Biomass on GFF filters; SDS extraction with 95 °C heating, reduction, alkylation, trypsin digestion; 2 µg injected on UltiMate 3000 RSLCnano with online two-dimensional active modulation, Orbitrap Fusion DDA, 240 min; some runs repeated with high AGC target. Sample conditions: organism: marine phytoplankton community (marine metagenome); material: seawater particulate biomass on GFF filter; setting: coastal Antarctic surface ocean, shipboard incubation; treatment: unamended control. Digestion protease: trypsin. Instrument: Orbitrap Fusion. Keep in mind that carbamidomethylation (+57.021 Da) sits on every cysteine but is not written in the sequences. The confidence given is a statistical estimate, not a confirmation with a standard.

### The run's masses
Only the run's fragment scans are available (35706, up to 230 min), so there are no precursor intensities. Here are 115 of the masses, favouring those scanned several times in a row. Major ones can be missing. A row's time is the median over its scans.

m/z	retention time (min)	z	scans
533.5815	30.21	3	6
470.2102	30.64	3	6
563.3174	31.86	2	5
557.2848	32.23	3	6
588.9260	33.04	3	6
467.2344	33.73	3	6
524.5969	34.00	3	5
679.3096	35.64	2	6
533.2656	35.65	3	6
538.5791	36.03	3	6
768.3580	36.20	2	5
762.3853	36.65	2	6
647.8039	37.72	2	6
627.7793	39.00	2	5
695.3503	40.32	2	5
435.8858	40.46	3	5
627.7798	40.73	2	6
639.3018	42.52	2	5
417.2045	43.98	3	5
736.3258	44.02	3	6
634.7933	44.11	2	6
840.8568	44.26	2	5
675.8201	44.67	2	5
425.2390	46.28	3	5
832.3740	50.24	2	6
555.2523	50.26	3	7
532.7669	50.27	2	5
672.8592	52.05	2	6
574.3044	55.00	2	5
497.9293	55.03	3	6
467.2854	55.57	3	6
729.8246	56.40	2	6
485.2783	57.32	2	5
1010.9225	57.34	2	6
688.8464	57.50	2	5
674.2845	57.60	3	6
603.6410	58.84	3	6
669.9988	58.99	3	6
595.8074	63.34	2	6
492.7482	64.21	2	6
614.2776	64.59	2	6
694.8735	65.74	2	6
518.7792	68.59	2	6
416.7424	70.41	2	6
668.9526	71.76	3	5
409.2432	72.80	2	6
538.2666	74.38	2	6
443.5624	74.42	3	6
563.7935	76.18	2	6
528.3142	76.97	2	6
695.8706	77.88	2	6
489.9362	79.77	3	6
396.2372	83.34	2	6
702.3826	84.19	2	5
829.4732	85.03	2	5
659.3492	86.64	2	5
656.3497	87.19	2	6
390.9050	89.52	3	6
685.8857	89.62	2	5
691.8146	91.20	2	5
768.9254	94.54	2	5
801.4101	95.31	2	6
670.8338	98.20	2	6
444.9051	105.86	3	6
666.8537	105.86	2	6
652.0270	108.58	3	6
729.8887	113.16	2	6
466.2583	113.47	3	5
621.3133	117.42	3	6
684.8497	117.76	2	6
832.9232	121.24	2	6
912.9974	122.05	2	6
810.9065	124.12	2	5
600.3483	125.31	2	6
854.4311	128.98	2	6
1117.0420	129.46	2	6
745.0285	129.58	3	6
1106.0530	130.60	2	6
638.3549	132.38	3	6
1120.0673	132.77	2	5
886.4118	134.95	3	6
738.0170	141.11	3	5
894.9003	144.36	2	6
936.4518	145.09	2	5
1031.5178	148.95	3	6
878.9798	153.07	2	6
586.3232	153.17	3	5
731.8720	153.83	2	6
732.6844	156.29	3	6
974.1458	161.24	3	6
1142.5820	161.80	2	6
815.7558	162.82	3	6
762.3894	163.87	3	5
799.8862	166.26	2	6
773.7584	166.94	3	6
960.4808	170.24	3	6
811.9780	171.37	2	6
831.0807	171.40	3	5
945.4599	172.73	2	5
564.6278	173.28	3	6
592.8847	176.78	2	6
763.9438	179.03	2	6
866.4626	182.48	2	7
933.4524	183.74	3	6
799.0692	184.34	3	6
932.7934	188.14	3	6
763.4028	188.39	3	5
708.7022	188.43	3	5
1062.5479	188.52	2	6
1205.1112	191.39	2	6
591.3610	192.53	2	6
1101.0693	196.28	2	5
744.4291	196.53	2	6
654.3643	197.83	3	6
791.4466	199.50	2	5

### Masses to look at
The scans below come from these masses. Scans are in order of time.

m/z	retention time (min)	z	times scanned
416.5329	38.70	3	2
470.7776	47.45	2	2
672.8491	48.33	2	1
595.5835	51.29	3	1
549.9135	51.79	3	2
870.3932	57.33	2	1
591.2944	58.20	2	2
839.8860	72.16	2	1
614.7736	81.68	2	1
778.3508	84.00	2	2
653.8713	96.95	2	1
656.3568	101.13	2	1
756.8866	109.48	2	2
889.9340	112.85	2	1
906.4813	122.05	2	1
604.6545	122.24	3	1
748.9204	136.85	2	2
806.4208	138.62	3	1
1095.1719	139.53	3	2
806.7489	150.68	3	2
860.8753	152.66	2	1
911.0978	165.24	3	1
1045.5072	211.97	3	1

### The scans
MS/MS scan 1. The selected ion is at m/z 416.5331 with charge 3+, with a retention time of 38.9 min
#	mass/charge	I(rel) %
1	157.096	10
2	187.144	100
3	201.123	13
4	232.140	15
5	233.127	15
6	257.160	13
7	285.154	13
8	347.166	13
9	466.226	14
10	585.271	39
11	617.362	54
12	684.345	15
Top candidate: GVPYM(+15.99)VTHDGR
Confidence: almost certain, 99%
Assignments:
mz,ion
232.140,y2
347.166,y3
585.271,y5
684.345,y6
157.096,b2

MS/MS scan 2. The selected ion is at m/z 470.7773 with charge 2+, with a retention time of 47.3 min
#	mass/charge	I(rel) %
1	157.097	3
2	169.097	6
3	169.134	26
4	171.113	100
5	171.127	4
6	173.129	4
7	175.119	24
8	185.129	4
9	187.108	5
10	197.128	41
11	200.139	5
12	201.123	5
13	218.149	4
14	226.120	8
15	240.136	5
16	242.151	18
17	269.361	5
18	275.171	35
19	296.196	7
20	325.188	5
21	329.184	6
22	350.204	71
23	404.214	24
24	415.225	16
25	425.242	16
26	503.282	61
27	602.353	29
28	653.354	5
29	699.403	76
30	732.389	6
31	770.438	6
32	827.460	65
Top candidate: IGAPVVEGAK
Confidence: almost certain, 99%
Assignments:
mz,ion
218.149,y2
275.171,y3
404.214,y4
503.282,y5
602.353,y6
699.403,y7
350.204,y7++
770.438,y8
827.460,y9
171.113,b2
242.151,b3
200.139,y2-H2O
201.123,y2-NH3
169.097,AP internal
169.134,PV-CO internal
197.128,PV internal
226.120,GAP internal
296.196,PVV internal
325.188,GAPV internal
425.242,PVVE internal

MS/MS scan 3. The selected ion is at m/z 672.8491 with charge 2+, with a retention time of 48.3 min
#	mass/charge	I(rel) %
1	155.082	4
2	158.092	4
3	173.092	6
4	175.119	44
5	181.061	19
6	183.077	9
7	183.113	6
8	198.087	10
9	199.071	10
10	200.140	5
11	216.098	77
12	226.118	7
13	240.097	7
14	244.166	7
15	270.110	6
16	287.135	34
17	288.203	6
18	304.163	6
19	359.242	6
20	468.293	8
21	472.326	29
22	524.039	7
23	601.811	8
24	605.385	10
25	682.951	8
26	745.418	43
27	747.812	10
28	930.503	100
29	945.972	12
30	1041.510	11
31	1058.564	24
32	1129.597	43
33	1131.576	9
Top candidate: SQAQGQASDIAIR
Confidence: almost certain, 99%
Assignments:
mz,ion
175.119,y1
288.203,y2
359.242,y3
472.326,y4
745.418,y7
930.503,y9
1058.564,y10
1129.597,y11
216.098,b2
287.135,b3
158.092,y1-NH3
198.087,b2-H2O
199.071,b2-NH3
270.110,b3-NH3

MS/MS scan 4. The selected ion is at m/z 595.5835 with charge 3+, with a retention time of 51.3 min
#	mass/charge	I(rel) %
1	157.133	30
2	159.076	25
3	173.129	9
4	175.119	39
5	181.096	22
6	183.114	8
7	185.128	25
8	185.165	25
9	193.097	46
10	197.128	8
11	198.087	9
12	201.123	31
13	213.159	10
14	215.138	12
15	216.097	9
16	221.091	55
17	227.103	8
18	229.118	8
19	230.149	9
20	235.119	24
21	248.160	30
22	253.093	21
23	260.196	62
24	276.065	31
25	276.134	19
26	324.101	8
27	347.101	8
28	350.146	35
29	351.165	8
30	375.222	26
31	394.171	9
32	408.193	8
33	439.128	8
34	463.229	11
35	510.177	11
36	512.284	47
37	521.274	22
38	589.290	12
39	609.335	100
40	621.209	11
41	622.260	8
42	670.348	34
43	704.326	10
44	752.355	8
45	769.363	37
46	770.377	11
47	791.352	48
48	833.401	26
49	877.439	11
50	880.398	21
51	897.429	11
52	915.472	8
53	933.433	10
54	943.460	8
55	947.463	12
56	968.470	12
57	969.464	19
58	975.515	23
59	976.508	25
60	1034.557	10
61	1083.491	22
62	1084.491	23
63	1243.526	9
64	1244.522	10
Top candidate: YGTGYCDAQCPHDIK
Confidence: almost certain, 99%
Assignments:
mz,ion
260.196,y2
375.222,y3
512.284,y4
609.335,y5
769.363,y6
897.429,y7
968.470,y8
1083.491,y9
1243.526,y10
622.260,y10++
221.091,b2
880.398,y7-NH3
193.097,a2
198.087,GTG-H2O internal
216.097,GTG internal
347.101,CDA internal
350.146,PHD internal
439.128,YCD internal
463.229,PHDI internal
510.177,CPHD internal
1084.491,y9 iso1
1244.522,y10 iso1

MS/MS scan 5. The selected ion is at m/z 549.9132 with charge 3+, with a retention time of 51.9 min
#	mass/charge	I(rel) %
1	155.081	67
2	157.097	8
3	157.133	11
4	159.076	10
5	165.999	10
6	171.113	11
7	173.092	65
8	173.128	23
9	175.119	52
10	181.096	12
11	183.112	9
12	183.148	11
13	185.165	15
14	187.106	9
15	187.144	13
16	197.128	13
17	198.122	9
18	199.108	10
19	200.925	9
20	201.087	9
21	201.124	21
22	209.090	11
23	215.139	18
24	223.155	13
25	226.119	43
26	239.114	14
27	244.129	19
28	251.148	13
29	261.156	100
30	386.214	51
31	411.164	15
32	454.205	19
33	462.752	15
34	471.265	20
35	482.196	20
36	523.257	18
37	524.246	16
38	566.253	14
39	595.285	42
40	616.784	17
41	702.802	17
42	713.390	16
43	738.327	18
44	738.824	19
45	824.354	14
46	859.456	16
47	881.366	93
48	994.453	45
Top candidate: ATAGDTHLGGEDFSNR
Confidence: highly likely, 90%
Assignments:
mz,ion
175.119,y1
523.257,y4
824.354,y7
881.366,y8
994.453,y9
566.253,y10++
616.784,y11++
702.802,y13++
738.327,y14++
173.092,b2
244.129,b3
155.081,b2-H2O
226.119,b3-H2O
171.113,LG internal
223.155,HL-CO internal
239.114,TH internal
251.148,HL internal
411.164,GDTH internal
738.824,y14++ iso1

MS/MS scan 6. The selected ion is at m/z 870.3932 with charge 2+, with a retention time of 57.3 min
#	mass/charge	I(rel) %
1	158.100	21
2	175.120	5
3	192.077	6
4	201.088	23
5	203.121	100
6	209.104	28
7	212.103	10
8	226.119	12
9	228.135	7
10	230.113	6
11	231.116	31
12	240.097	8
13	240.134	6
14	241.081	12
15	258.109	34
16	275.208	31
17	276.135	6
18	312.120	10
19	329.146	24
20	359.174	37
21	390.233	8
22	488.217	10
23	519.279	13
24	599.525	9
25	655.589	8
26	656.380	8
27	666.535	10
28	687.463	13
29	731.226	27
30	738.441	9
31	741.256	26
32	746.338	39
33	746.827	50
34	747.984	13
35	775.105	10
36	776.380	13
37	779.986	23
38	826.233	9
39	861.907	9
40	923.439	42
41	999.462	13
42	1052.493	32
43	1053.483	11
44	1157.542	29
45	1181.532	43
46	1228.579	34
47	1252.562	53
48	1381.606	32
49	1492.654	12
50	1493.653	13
Top candidate: MVQEAEEFQEEDKK
Confidence: almost certain, 99%
Assignments:
mz,ion
275.208,y2
390.233,y3
519.279,y4
776.380,y6
923.439,y7
1052.493,y8
1181.532,y9
1252.562,y10
1381.606,y11
231.116,b2
359.174,b3
488.217,b4
1492.654,y12-NH3
746.338,y12-H2O++
746.827,y12-NH3++
203.121,a2
201.088,EA internal
228.135,VQ internal
230.113,QE-CO internal
240.097,QE-H2O internal
258.109,QE internal
276.135,FQ internal
329.146,QEA internal
1493.653,y12-NH3 iso1

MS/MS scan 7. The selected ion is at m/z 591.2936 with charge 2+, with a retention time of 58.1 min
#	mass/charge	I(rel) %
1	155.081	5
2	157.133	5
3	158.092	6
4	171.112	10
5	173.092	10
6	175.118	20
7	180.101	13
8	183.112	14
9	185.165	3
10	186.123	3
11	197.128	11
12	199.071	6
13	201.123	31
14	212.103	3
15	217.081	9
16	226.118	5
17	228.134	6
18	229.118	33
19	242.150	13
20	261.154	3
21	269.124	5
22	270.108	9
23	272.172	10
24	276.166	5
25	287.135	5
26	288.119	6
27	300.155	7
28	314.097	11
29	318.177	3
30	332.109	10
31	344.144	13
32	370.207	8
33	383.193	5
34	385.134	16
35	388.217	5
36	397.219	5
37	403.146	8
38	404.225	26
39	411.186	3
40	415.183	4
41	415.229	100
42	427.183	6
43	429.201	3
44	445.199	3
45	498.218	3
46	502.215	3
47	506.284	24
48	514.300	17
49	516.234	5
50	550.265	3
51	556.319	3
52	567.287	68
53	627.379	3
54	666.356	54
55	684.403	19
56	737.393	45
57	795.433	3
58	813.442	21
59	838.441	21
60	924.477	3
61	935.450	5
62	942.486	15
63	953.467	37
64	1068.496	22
Top candidate: none found

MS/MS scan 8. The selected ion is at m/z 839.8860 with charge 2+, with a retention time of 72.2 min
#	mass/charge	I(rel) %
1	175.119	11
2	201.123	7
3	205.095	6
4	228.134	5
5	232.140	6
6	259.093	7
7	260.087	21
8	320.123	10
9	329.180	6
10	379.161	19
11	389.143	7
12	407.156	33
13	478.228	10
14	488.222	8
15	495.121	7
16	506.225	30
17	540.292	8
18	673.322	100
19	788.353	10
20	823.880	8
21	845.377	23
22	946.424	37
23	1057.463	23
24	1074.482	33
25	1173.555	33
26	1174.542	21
Top candidate: SDGFVVQTGDPSQEGR
Confidence: almost certain, 99%
Assignments:
mz,ion
175.119,y1
232.140,y2
673.322,y6
788.353,y7
845.377,y8
946.424,y9
1074.482,y10
1173.555,y11
260.087,b3
407.156,b4
506.225,b5
1057.463,y10-NH3
389.143,b4-H2O
379.161,a4
478.228,a5
205.095,GF internal
228.134,VQ internal
320.123,DGF internal
329.180,VQT internal

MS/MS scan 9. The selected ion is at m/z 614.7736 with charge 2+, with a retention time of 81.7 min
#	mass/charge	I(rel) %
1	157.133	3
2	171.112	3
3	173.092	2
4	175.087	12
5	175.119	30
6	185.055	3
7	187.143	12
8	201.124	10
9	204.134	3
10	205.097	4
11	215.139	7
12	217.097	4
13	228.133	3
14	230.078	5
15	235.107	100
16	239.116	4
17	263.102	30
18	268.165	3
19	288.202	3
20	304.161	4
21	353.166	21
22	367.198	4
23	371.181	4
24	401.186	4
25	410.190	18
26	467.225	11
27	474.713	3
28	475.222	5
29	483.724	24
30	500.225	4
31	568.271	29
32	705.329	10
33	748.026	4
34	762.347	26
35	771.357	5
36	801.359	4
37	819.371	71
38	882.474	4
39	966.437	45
Top candidate: DFFGGHTYER
Confidence: almost certain, 99%
Assignments:
mz,ion
175.119,y1
304.161,y2
467.225,y3
568.271,y4
705.329,y5
353.166,y5++
762.347,y6
819.371,y7
410.190,y7++
966.437,y8
483.724,y8++
263.102,b2
801.359,y7-H2O
401.186,y7-H2O++
235.107,a2
205.097,FG internal

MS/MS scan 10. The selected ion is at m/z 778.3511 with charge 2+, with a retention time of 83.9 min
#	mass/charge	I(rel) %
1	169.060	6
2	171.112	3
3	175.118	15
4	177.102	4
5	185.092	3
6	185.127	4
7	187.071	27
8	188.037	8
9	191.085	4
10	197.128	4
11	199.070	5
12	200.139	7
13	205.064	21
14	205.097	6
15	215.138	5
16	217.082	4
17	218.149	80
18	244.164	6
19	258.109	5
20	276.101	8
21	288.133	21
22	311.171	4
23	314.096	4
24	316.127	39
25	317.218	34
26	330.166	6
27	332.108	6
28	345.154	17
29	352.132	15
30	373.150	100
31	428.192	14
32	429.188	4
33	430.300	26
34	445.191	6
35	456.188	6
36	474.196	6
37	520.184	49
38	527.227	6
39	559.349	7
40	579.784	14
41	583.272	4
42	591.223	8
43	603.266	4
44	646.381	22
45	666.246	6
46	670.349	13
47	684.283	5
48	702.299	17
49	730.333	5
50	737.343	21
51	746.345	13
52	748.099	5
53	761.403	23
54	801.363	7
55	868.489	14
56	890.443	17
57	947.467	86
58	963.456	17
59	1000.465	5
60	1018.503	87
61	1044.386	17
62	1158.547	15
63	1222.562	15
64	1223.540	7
Top candidate: EGFGM(+15.99)AGEDSELVAK
Confidence: almost certain, 99%
Assignments:
mz,ion
218.149,y2
317.218,y3
430.300,y4
559.349,y5
646.381,y6
761.403,y7
890.443,y8
947.467,y9
1018.503,y10
583.272,y11++
1222.562,y12
187.071,b2
200.139,y2-H2O
603.266,y12-NH3++
169.060,b2-H2O
316.127,b3-H2O
373.150,b4-H2O
474.196,b5-CH4SO
520.184,b5-H2O
591.223,b6-H2O
746.345,precursor-CH4SO++
171.112,VA internal
177.102,GF-CO internal
199.070,SE-H2O internal
205.064,GM(+15.99) internal
205.097,GF internal
217.082,SE internal
258.109,AGE internal
276.101,GM(+15.99)A internal
314.096,EDS-H2O internal
330.166,SEL internal
332.108,EDS internal
352.132,FGM(+15.99) internal
445.191,DSEL internal

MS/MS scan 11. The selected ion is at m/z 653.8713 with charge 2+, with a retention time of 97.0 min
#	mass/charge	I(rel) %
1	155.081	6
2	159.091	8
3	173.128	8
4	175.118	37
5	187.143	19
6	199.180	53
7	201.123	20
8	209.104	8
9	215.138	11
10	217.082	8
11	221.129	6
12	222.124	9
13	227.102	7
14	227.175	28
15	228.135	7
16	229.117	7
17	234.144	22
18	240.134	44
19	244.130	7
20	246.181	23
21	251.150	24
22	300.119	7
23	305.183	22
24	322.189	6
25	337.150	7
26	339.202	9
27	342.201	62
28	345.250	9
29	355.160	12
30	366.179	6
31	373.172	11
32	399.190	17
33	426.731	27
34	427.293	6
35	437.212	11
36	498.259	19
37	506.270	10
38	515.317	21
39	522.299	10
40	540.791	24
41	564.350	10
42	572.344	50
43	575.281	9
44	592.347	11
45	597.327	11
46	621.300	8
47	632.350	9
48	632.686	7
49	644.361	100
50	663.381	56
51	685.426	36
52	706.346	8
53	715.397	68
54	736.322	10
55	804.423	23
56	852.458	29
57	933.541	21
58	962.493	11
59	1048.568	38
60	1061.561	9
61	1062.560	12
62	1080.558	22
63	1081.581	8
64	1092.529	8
Top candidate: LIDLHAPSDVVK
Confidence: almost certain, 99%
Assignments:
mz,ion
246.181,y2
345.250,y3
644.361,y6
715.397,y7
852.458,y8
426.731,y8++
1080.558,y10
540.791,y10++
597.327,y11++
227.175,b2
342.201,b3
592.347,b5
663.381,b6
962.493,b9
1061.561,b10
1062.560,y10-H2O
199.180,a2
564.350,a5
201.123,ID-CO internal
209.104,HA internal
229.117,ID internal
251.150,LH internal
300.119,PSD internal
322.189,LHA internal
366.179,DLH internal
399.190,PSDV internal
437.212,DLHA internal

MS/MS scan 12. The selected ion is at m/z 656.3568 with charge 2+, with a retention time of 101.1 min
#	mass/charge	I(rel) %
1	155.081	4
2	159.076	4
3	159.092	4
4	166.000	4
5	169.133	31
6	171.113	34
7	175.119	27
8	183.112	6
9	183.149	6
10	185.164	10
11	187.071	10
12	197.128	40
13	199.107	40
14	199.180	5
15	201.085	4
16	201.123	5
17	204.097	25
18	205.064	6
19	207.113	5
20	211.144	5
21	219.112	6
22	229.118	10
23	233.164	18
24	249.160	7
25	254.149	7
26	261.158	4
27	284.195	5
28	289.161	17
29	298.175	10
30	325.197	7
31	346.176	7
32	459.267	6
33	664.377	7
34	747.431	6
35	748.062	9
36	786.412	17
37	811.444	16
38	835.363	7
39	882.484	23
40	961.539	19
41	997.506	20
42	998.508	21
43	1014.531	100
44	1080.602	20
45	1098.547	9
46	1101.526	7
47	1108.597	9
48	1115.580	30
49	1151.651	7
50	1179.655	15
Top candidate: VPTPARPELFAN
Confidence: highly likely, 90%
Assignments:
mz,ion
204.097,y2
1014.531,y9
1115.580,y10
197.128,b2
298.175,b3
961.539,b9
1179.655,b11
187.071,y2-NH3
997.506,y9-NH3
1098.547,y10-NH3
169.133,a2
1151.651,a11
171.113,PT-CO internal
199.107,PT internal
219.112,FA internal
233.164,LF-CO internal
261.158,LF internal
325.197,PAR internal
664.377,PARPEL internal
998.508,y9-NH3 iso1

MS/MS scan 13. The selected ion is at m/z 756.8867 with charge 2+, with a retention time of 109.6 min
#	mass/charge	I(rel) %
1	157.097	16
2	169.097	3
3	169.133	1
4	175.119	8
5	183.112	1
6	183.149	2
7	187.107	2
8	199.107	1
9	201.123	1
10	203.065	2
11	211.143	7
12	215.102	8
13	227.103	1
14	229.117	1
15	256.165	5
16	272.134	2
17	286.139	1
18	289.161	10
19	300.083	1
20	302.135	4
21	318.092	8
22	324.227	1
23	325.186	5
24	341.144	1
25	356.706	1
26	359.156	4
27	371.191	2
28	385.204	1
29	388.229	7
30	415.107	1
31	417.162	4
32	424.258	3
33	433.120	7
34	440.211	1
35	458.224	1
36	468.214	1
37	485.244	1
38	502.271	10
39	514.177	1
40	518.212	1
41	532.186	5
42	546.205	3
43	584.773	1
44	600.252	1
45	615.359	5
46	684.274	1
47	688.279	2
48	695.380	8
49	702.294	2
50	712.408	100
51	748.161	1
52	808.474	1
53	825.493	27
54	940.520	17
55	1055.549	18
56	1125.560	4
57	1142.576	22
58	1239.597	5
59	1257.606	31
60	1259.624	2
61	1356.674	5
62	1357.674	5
Top candidate: GVVDSDDLPLNVNR
Confidence: almost certain, 99%
Assignments:
mz,ion
175.119,y1
289.161,y2
388.229,y3
502.271,y4
615.359,y5
712.408,y6
825.493,y7
940.520,y8
1055.549,y9
1142.576,y10
1257.606,y11
1356.674,y12
157.097,b2
256.165,b3
371.191,b4
458.224,b5
688.279,b7
272.134,y2-NH3
485.244,y4-NH3
695.380,y6-NH3
808.474,y7-NH3
1239.597,y11-H2O
440.211,b5-H2O
183.149,LP-CO internal
187.107,VD-CO internal
201.123,DL-CO internal
203.065,DS internal
211.143,LP internal
215.102,VD internal
229.117,DL internal
300.083,DSD-H2O internal
302.135,VDS internal
318.092,DSD internal
324.227,LPL internal
325.186,PLN internal
417.162,VDSD internal
424.258,PLNV internal
433.120,DSDD internal
1357.674,y12 iso1

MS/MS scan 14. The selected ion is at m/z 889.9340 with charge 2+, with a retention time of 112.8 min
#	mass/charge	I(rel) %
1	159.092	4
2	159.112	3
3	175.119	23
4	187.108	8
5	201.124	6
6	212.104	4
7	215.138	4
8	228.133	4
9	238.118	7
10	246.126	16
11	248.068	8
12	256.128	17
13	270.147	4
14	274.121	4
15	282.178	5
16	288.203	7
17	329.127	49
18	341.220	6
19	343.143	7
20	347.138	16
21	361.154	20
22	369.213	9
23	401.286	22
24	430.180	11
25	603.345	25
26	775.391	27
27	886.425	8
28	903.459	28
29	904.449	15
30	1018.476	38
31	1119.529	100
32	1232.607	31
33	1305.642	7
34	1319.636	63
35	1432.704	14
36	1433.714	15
Top candidate: VSCLSITDQGDSDIIR
Confidence: more likely than not, 75%
Assignments:
mz,ion
175.119,y1
288.203,y2
401.286,y3
603.345,y5
775.391,y7
903.459,y8
1018.476,y9
1119.529,y10
1232.607,y11
1319.636,y12
1432.704,y13
187.108,b2
347.138,b3
886.425,y8-NH3
329.127,b3-H2O
159.112,a2
201.124,LS internal
215.138,IT internal
246.126,CL-CO internal
248.068,SC internal
274.121,CL internal
343.143,SCL-H2O internal
361.154,SCL internal
1433.714,y13 iso1

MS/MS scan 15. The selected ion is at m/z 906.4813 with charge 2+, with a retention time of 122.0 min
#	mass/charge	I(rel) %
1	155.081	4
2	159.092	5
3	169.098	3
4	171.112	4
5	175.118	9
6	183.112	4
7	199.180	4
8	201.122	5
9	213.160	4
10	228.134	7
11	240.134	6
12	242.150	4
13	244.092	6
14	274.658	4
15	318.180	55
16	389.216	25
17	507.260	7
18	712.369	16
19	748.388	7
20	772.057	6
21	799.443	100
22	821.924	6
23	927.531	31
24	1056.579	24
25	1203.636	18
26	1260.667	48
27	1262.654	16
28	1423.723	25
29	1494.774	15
Top candidate: GIFAYGFEKPSAIQQR
Confidence: highly likely, 90%
Assignments:
mz,ion
175.118,y1
799.443,y7
927.531,y8
1056.579,y9
1203.636,y10
1260.667,y11
1423.723,y12
712.369,y12++
1494.774,y13
171.112,b2
318.180,b3
389.216,b4
507.260,b9++
242.150,IQ internal

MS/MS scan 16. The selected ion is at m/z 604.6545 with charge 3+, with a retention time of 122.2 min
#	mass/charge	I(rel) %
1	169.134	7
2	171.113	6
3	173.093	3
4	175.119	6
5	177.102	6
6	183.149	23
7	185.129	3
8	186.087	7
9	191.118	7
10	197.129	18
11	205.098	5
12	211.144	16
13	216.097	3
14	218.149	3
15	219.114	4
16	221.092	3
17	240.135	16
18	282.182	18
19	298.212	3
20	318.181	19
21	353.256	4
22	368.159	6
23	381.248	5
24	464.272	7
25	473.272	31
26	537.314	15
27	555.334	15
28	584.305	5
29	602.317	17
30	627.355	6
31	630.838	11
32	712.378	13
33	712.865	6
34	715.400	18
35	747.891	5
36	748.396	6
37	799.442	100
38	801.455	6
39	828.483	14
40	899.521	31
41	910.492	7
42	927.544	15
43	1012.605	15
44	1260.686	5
Same neutral mass as scan 15, in a different charge state and at about the same time. The peaks in common include that scan's b2, b3, y1, y7 and y8.
Top candidate: GIFAYGFEKPSAIQQR
Confidence: almost certain, 99%
Assignments:
mz,ion
175.119,y1
799.442,y7
927.544,y8
464.272,y8++
630.838,y11++
747.891,y13++
171.113,b2
318.181,b3
368.159,YGF internal
748.396,y13++ iso1

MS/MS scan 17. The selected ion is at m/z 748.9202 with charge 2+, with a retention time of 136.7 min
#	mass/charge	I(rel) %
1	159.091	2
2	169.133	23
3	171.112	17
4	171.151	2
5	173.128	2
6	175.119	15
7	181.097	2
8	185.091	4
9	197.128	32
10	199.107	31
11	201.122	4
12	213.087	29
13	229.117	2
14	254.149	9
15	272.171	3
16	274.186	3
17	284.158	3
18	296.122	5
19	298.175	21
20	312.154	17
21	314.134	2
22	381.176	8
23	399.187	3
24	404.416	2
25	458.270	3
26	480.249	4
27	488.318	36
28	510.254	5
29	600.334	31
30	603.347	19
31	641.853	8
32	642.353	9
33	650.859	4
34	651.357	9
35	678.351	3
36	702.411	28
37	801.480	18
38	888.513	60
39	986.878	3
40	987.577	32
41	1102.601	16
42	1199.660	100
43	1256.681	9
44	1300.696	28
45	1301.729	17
Top candidate: VPTPDVSVVDLTVR
Confidence: almost certain, 99%
Assignments:
mz,ion
175.119,y1
274.186,y2
488.318,y4
603.347,y5
702.411,y6
801.480,y7
888.513,y8
987.577,y9
1102.601,y10
1199.660,y11
600.334,y11++
1300.696,y12
650.859,y12++
197.128,b2
298.175,b3
510.254,b5
641.853,y12-H2O++
169.133,a2
171.112,PT-CO internal
173.128,TV-CO internal
181.097,PT-H2O internal
185.091,PD-CO internal
199.107,PT internal
201.122,TV internal
213.087,PD internal
229.117,DL internal
296.122,TPD-H2O internal
312.154,PDV internal
314.134,TPD internal
399.187,PDVS internal
642.353,y12-H2O++ iso1

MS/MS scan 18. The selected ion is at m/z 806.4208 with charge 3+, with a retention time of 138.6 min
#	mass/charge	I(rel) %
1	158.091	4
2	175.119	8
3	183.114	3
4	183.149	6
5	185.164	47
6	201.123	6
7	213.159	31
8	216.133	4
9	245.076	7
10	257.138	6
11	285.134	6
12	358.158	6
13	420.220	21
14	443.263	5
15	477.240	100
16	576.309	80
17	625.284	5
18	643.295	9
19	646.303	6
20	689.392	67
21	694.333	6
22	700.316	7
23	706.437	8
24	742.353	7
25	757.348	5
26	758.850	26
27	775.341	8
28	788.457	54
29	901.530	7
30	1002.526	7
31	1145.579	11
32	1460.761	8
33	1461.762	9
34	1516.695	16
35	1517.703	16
Top candidate: VLEDADVSKSEVDEIVLVGGSTR
Confidence: almost certain, 99%
Assignments:
mz,ion
175.119,y1
420.220,y4
477.240,y5
576.309,y6
689.392,y7
788.457,y8
1460.761,y14
213.159,b2
643.295,b6
742.353,b7
694.333,b13++
1516.695,b14
758.850,b14++
158.091,y1-NH3
625.284,b6-H2O
185.164,a2
216.133,SK internal
245.076,ED internal
358.158,LED internal
1461.762,y14 iso1
1517.703,b14 iso1

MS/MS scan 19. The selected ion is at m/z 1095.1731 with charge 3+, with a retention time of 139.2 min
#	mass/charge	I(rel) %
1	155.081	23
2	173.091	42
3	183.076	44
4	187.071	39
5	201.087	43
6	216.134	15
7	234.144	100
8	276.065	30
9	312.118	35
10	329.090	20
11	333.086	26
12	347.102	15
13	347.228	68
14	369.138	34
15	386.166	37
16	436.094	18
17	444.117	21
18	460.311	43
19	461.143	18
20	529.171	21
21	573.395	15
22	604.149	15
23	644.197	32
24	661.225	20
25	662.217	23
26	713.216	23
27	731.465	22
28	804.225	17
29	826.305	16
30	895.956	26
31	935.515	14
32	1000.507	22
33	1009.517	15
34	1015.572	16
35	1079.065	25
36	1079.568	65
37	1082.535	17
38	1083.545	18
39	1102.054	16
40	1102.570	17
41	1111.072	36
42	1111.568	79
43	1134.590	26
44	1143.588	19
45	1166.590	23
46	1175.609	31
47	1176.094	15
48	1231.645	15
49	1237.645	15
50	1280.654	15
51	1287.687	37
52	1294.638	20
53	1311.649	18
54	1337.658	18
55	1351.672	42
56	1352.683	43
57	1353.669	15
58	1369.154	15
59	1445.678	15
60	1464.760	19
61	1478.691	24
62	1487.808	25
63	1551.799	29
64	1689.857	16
Top candidate: EAEGCDCLQGFQVTHSLGGGTGSGM(+15.99)GTLLISK
Confidence: more likely than not, 75%
Assignments:
mz,ion
234.144,y2
347.228,y3
460.311,y4
573.395,y5
731.465,y7
935.515,y9
1079.568,y11
1237.645,y13
1351.672,y15
1464.760,y16
1551.799,y17
1111.072,y23++
1231.645,y25++
1311.649,y26++
1369.154,y27++
201.087,b2
662.217,b6
216.134,y2-H2O
1015.572,y11-CH4SO
1287.687,y15-CH4SO
1487.808,y17-CH4SO
1000.507,y21-NH3++
1079.065,y23-CH4SO++
1102.054,y23-H2O++
1102.570,y23-NH3++
1166.590,y24-NH3++
183.076,b2-H2O
312.118,b3-H2O
369.138,b4-H2O
529.171,b5-H2O
644.197,b6-H2O
804.225,b7-H2O
173.091,a2
187.071,EG internal
276.065,CD internal
329.090,EGC-H2O internal
333.086,GCD internal
347.102,EGC internal
436.094,CDC internal
1111.568,y23++ iso1
1352.683,y15 iso1

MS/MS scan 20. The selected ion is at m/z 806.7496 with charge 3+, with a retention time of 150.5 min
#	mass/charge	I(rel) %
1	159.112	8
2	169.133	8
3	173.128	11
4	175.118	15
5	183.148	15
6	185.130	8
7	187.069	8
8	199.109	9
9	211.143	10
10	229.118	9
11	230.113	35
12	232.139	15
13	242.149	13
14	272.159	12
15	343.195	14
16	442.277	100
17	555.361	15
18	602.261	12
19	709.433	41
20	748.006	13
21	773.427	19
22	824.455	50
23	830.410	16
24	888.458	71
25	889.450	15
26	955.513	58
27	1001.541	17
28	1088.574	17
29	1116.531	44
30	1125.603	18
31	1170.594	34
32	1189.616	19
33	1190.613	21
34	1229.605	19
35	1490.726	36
Top candidate: KSVCEP(+15.99)LQTGITSIDAM(+15.99)IPIGR
Confidence: less likely, 35%
Competing matches: KSVCEP(+15.99)IQTGITSIDAM(+15.99)IPIGR (less likely, 35%)
The I/L forms fit the peaks equally well.
Assignments (best match):
mz,ion
175.118,y1
232.139,y2
442.277,y4
555.361,y5
773.427,y7
888.458,y8
1001.541,y9
1088.574,y10
1189.616,y11
830.410,b7
1116.531,b10
1229.605,b11
709.433,y7-CH4SO
824.455,y8-CH4SO
199.109,b2-NH3
229.118,b4-H2O++
183.148,IP-CO internal
187.069,DA internal
211.143,IP internal
230.113,QT internal
242.149,LQ internal
272.159,TGI internal
343.195,LQT internal
1190.613,y11 iso1

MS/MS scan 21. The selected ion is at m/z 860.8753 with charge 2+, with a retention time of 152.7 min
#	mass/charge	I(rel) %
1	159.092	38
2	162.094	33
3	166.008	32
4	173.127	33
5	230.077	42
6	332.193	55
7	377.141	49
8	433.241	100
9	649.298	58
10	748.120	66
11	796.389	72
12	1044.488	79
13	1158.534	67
Top candidate: GGDDAFNTFFSETGAGK
Confidence: highly likely, 90%
Assignments:
mz,ion
332.193,y4
433.241,y5
796.389,y8
1044.488,y10
1158.534,y11
230.077,b3

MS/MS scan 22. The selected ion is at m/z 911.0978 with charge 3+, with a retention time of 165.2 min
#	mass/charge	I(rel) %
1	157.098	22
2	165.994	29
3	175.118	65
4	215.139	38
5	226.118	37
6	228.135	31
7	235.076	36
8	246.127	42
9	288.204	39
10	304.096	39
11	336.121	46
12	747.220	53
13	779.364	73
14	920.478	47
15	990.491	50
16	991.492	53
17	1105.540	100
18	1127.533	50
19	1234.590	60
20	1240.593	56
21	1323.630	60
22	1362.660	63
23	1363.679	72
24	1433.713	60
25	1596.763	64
Top candidate: DGYQTLLNTEYAQENANYAHFLR
Confidence: highly likely, 90%
Assignments:
mz,ion
175.118,y1
288.204,y2
920.478,y7
991.492,y8
1105.540,y9
1234.590,y10
1362.660,y11
1433.713,y12
1596.763,y13
336.121,b3
215.139,TL internal
228.135,LN internal

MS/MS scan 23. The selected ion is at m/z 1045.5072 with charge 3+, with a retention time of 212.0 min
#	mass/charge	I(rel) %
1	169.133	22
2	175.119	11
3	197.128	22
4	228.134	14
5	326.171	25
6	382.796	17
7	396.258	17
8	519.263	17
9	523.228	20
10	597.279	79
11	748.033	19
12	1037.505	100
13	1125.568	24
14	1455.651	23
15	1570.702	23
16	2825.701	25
Top candidate: LNPVVGFWDPLDIVNDDTSPETIGW(+31.99)FR
Confidence: about even, 40%
Assignments:
mz,ion
175.119,y1
597.279,y4
1037.505,y8
1455.651,y12
228.134,b2
1125.568,b10
523.228,y3-NH3
169.133,PV-CO internal
197.128,PV internal
326.171,DPL internal

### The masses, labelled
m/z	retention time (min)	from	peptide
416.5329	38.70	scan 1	GVPYM(+15.99)VTHDGR
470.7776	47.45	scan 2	IGAPVVEGAK
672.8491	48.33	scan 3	SQAQGQASDIAIR
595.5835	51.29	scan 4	YGTGYCDAQCPHDIK
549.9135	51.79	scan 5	ATAGDTHLGGEDFSNR
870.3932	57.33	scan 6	MVQEAEEFQEEDKK
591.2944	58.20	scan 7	unknown
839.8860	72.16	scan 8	SDGFVVQTGDPSQEGR
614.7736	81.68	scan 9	DFFGGHTYER
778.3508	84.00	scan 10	EGFGM(+15.99)AGEDSELVAK
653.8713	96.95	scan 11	LIDLHAPSDVVK
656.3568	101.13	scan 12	VPTPARPELFAN
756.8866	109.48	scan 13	GVVDSDDLPLNVNR
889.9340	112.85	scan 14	VSCLSITDQGDSDIIR (uncertain)
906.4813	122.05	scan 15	GIFAYGFEKPSAIQQR
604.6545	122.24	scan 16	GIFAYGFEKPSAIQQR
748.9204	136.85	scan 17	VPTPDVSVVDLTVR
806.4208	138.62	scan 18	VLEDADVSKSEVDEIVLVGGSTR
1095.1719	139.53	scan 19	EAEGCDCLQGFQVTHSLGGGTGSGM(+15.99)GTLLISK (uncertain)
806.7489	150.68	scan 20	KSVCEP(+15.99)LQTGITSIDAM(+15.99)IPIGR (only a guess)
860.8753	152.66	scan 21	GGDDAFNTFFSETGAGK
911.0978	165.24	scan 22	DGYQTLLNTEYAQENANYAHFLR
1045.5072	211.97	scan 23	LNPVVGFWDPLDIVNDDTSPETIGW(+31.99)FR (only a guess)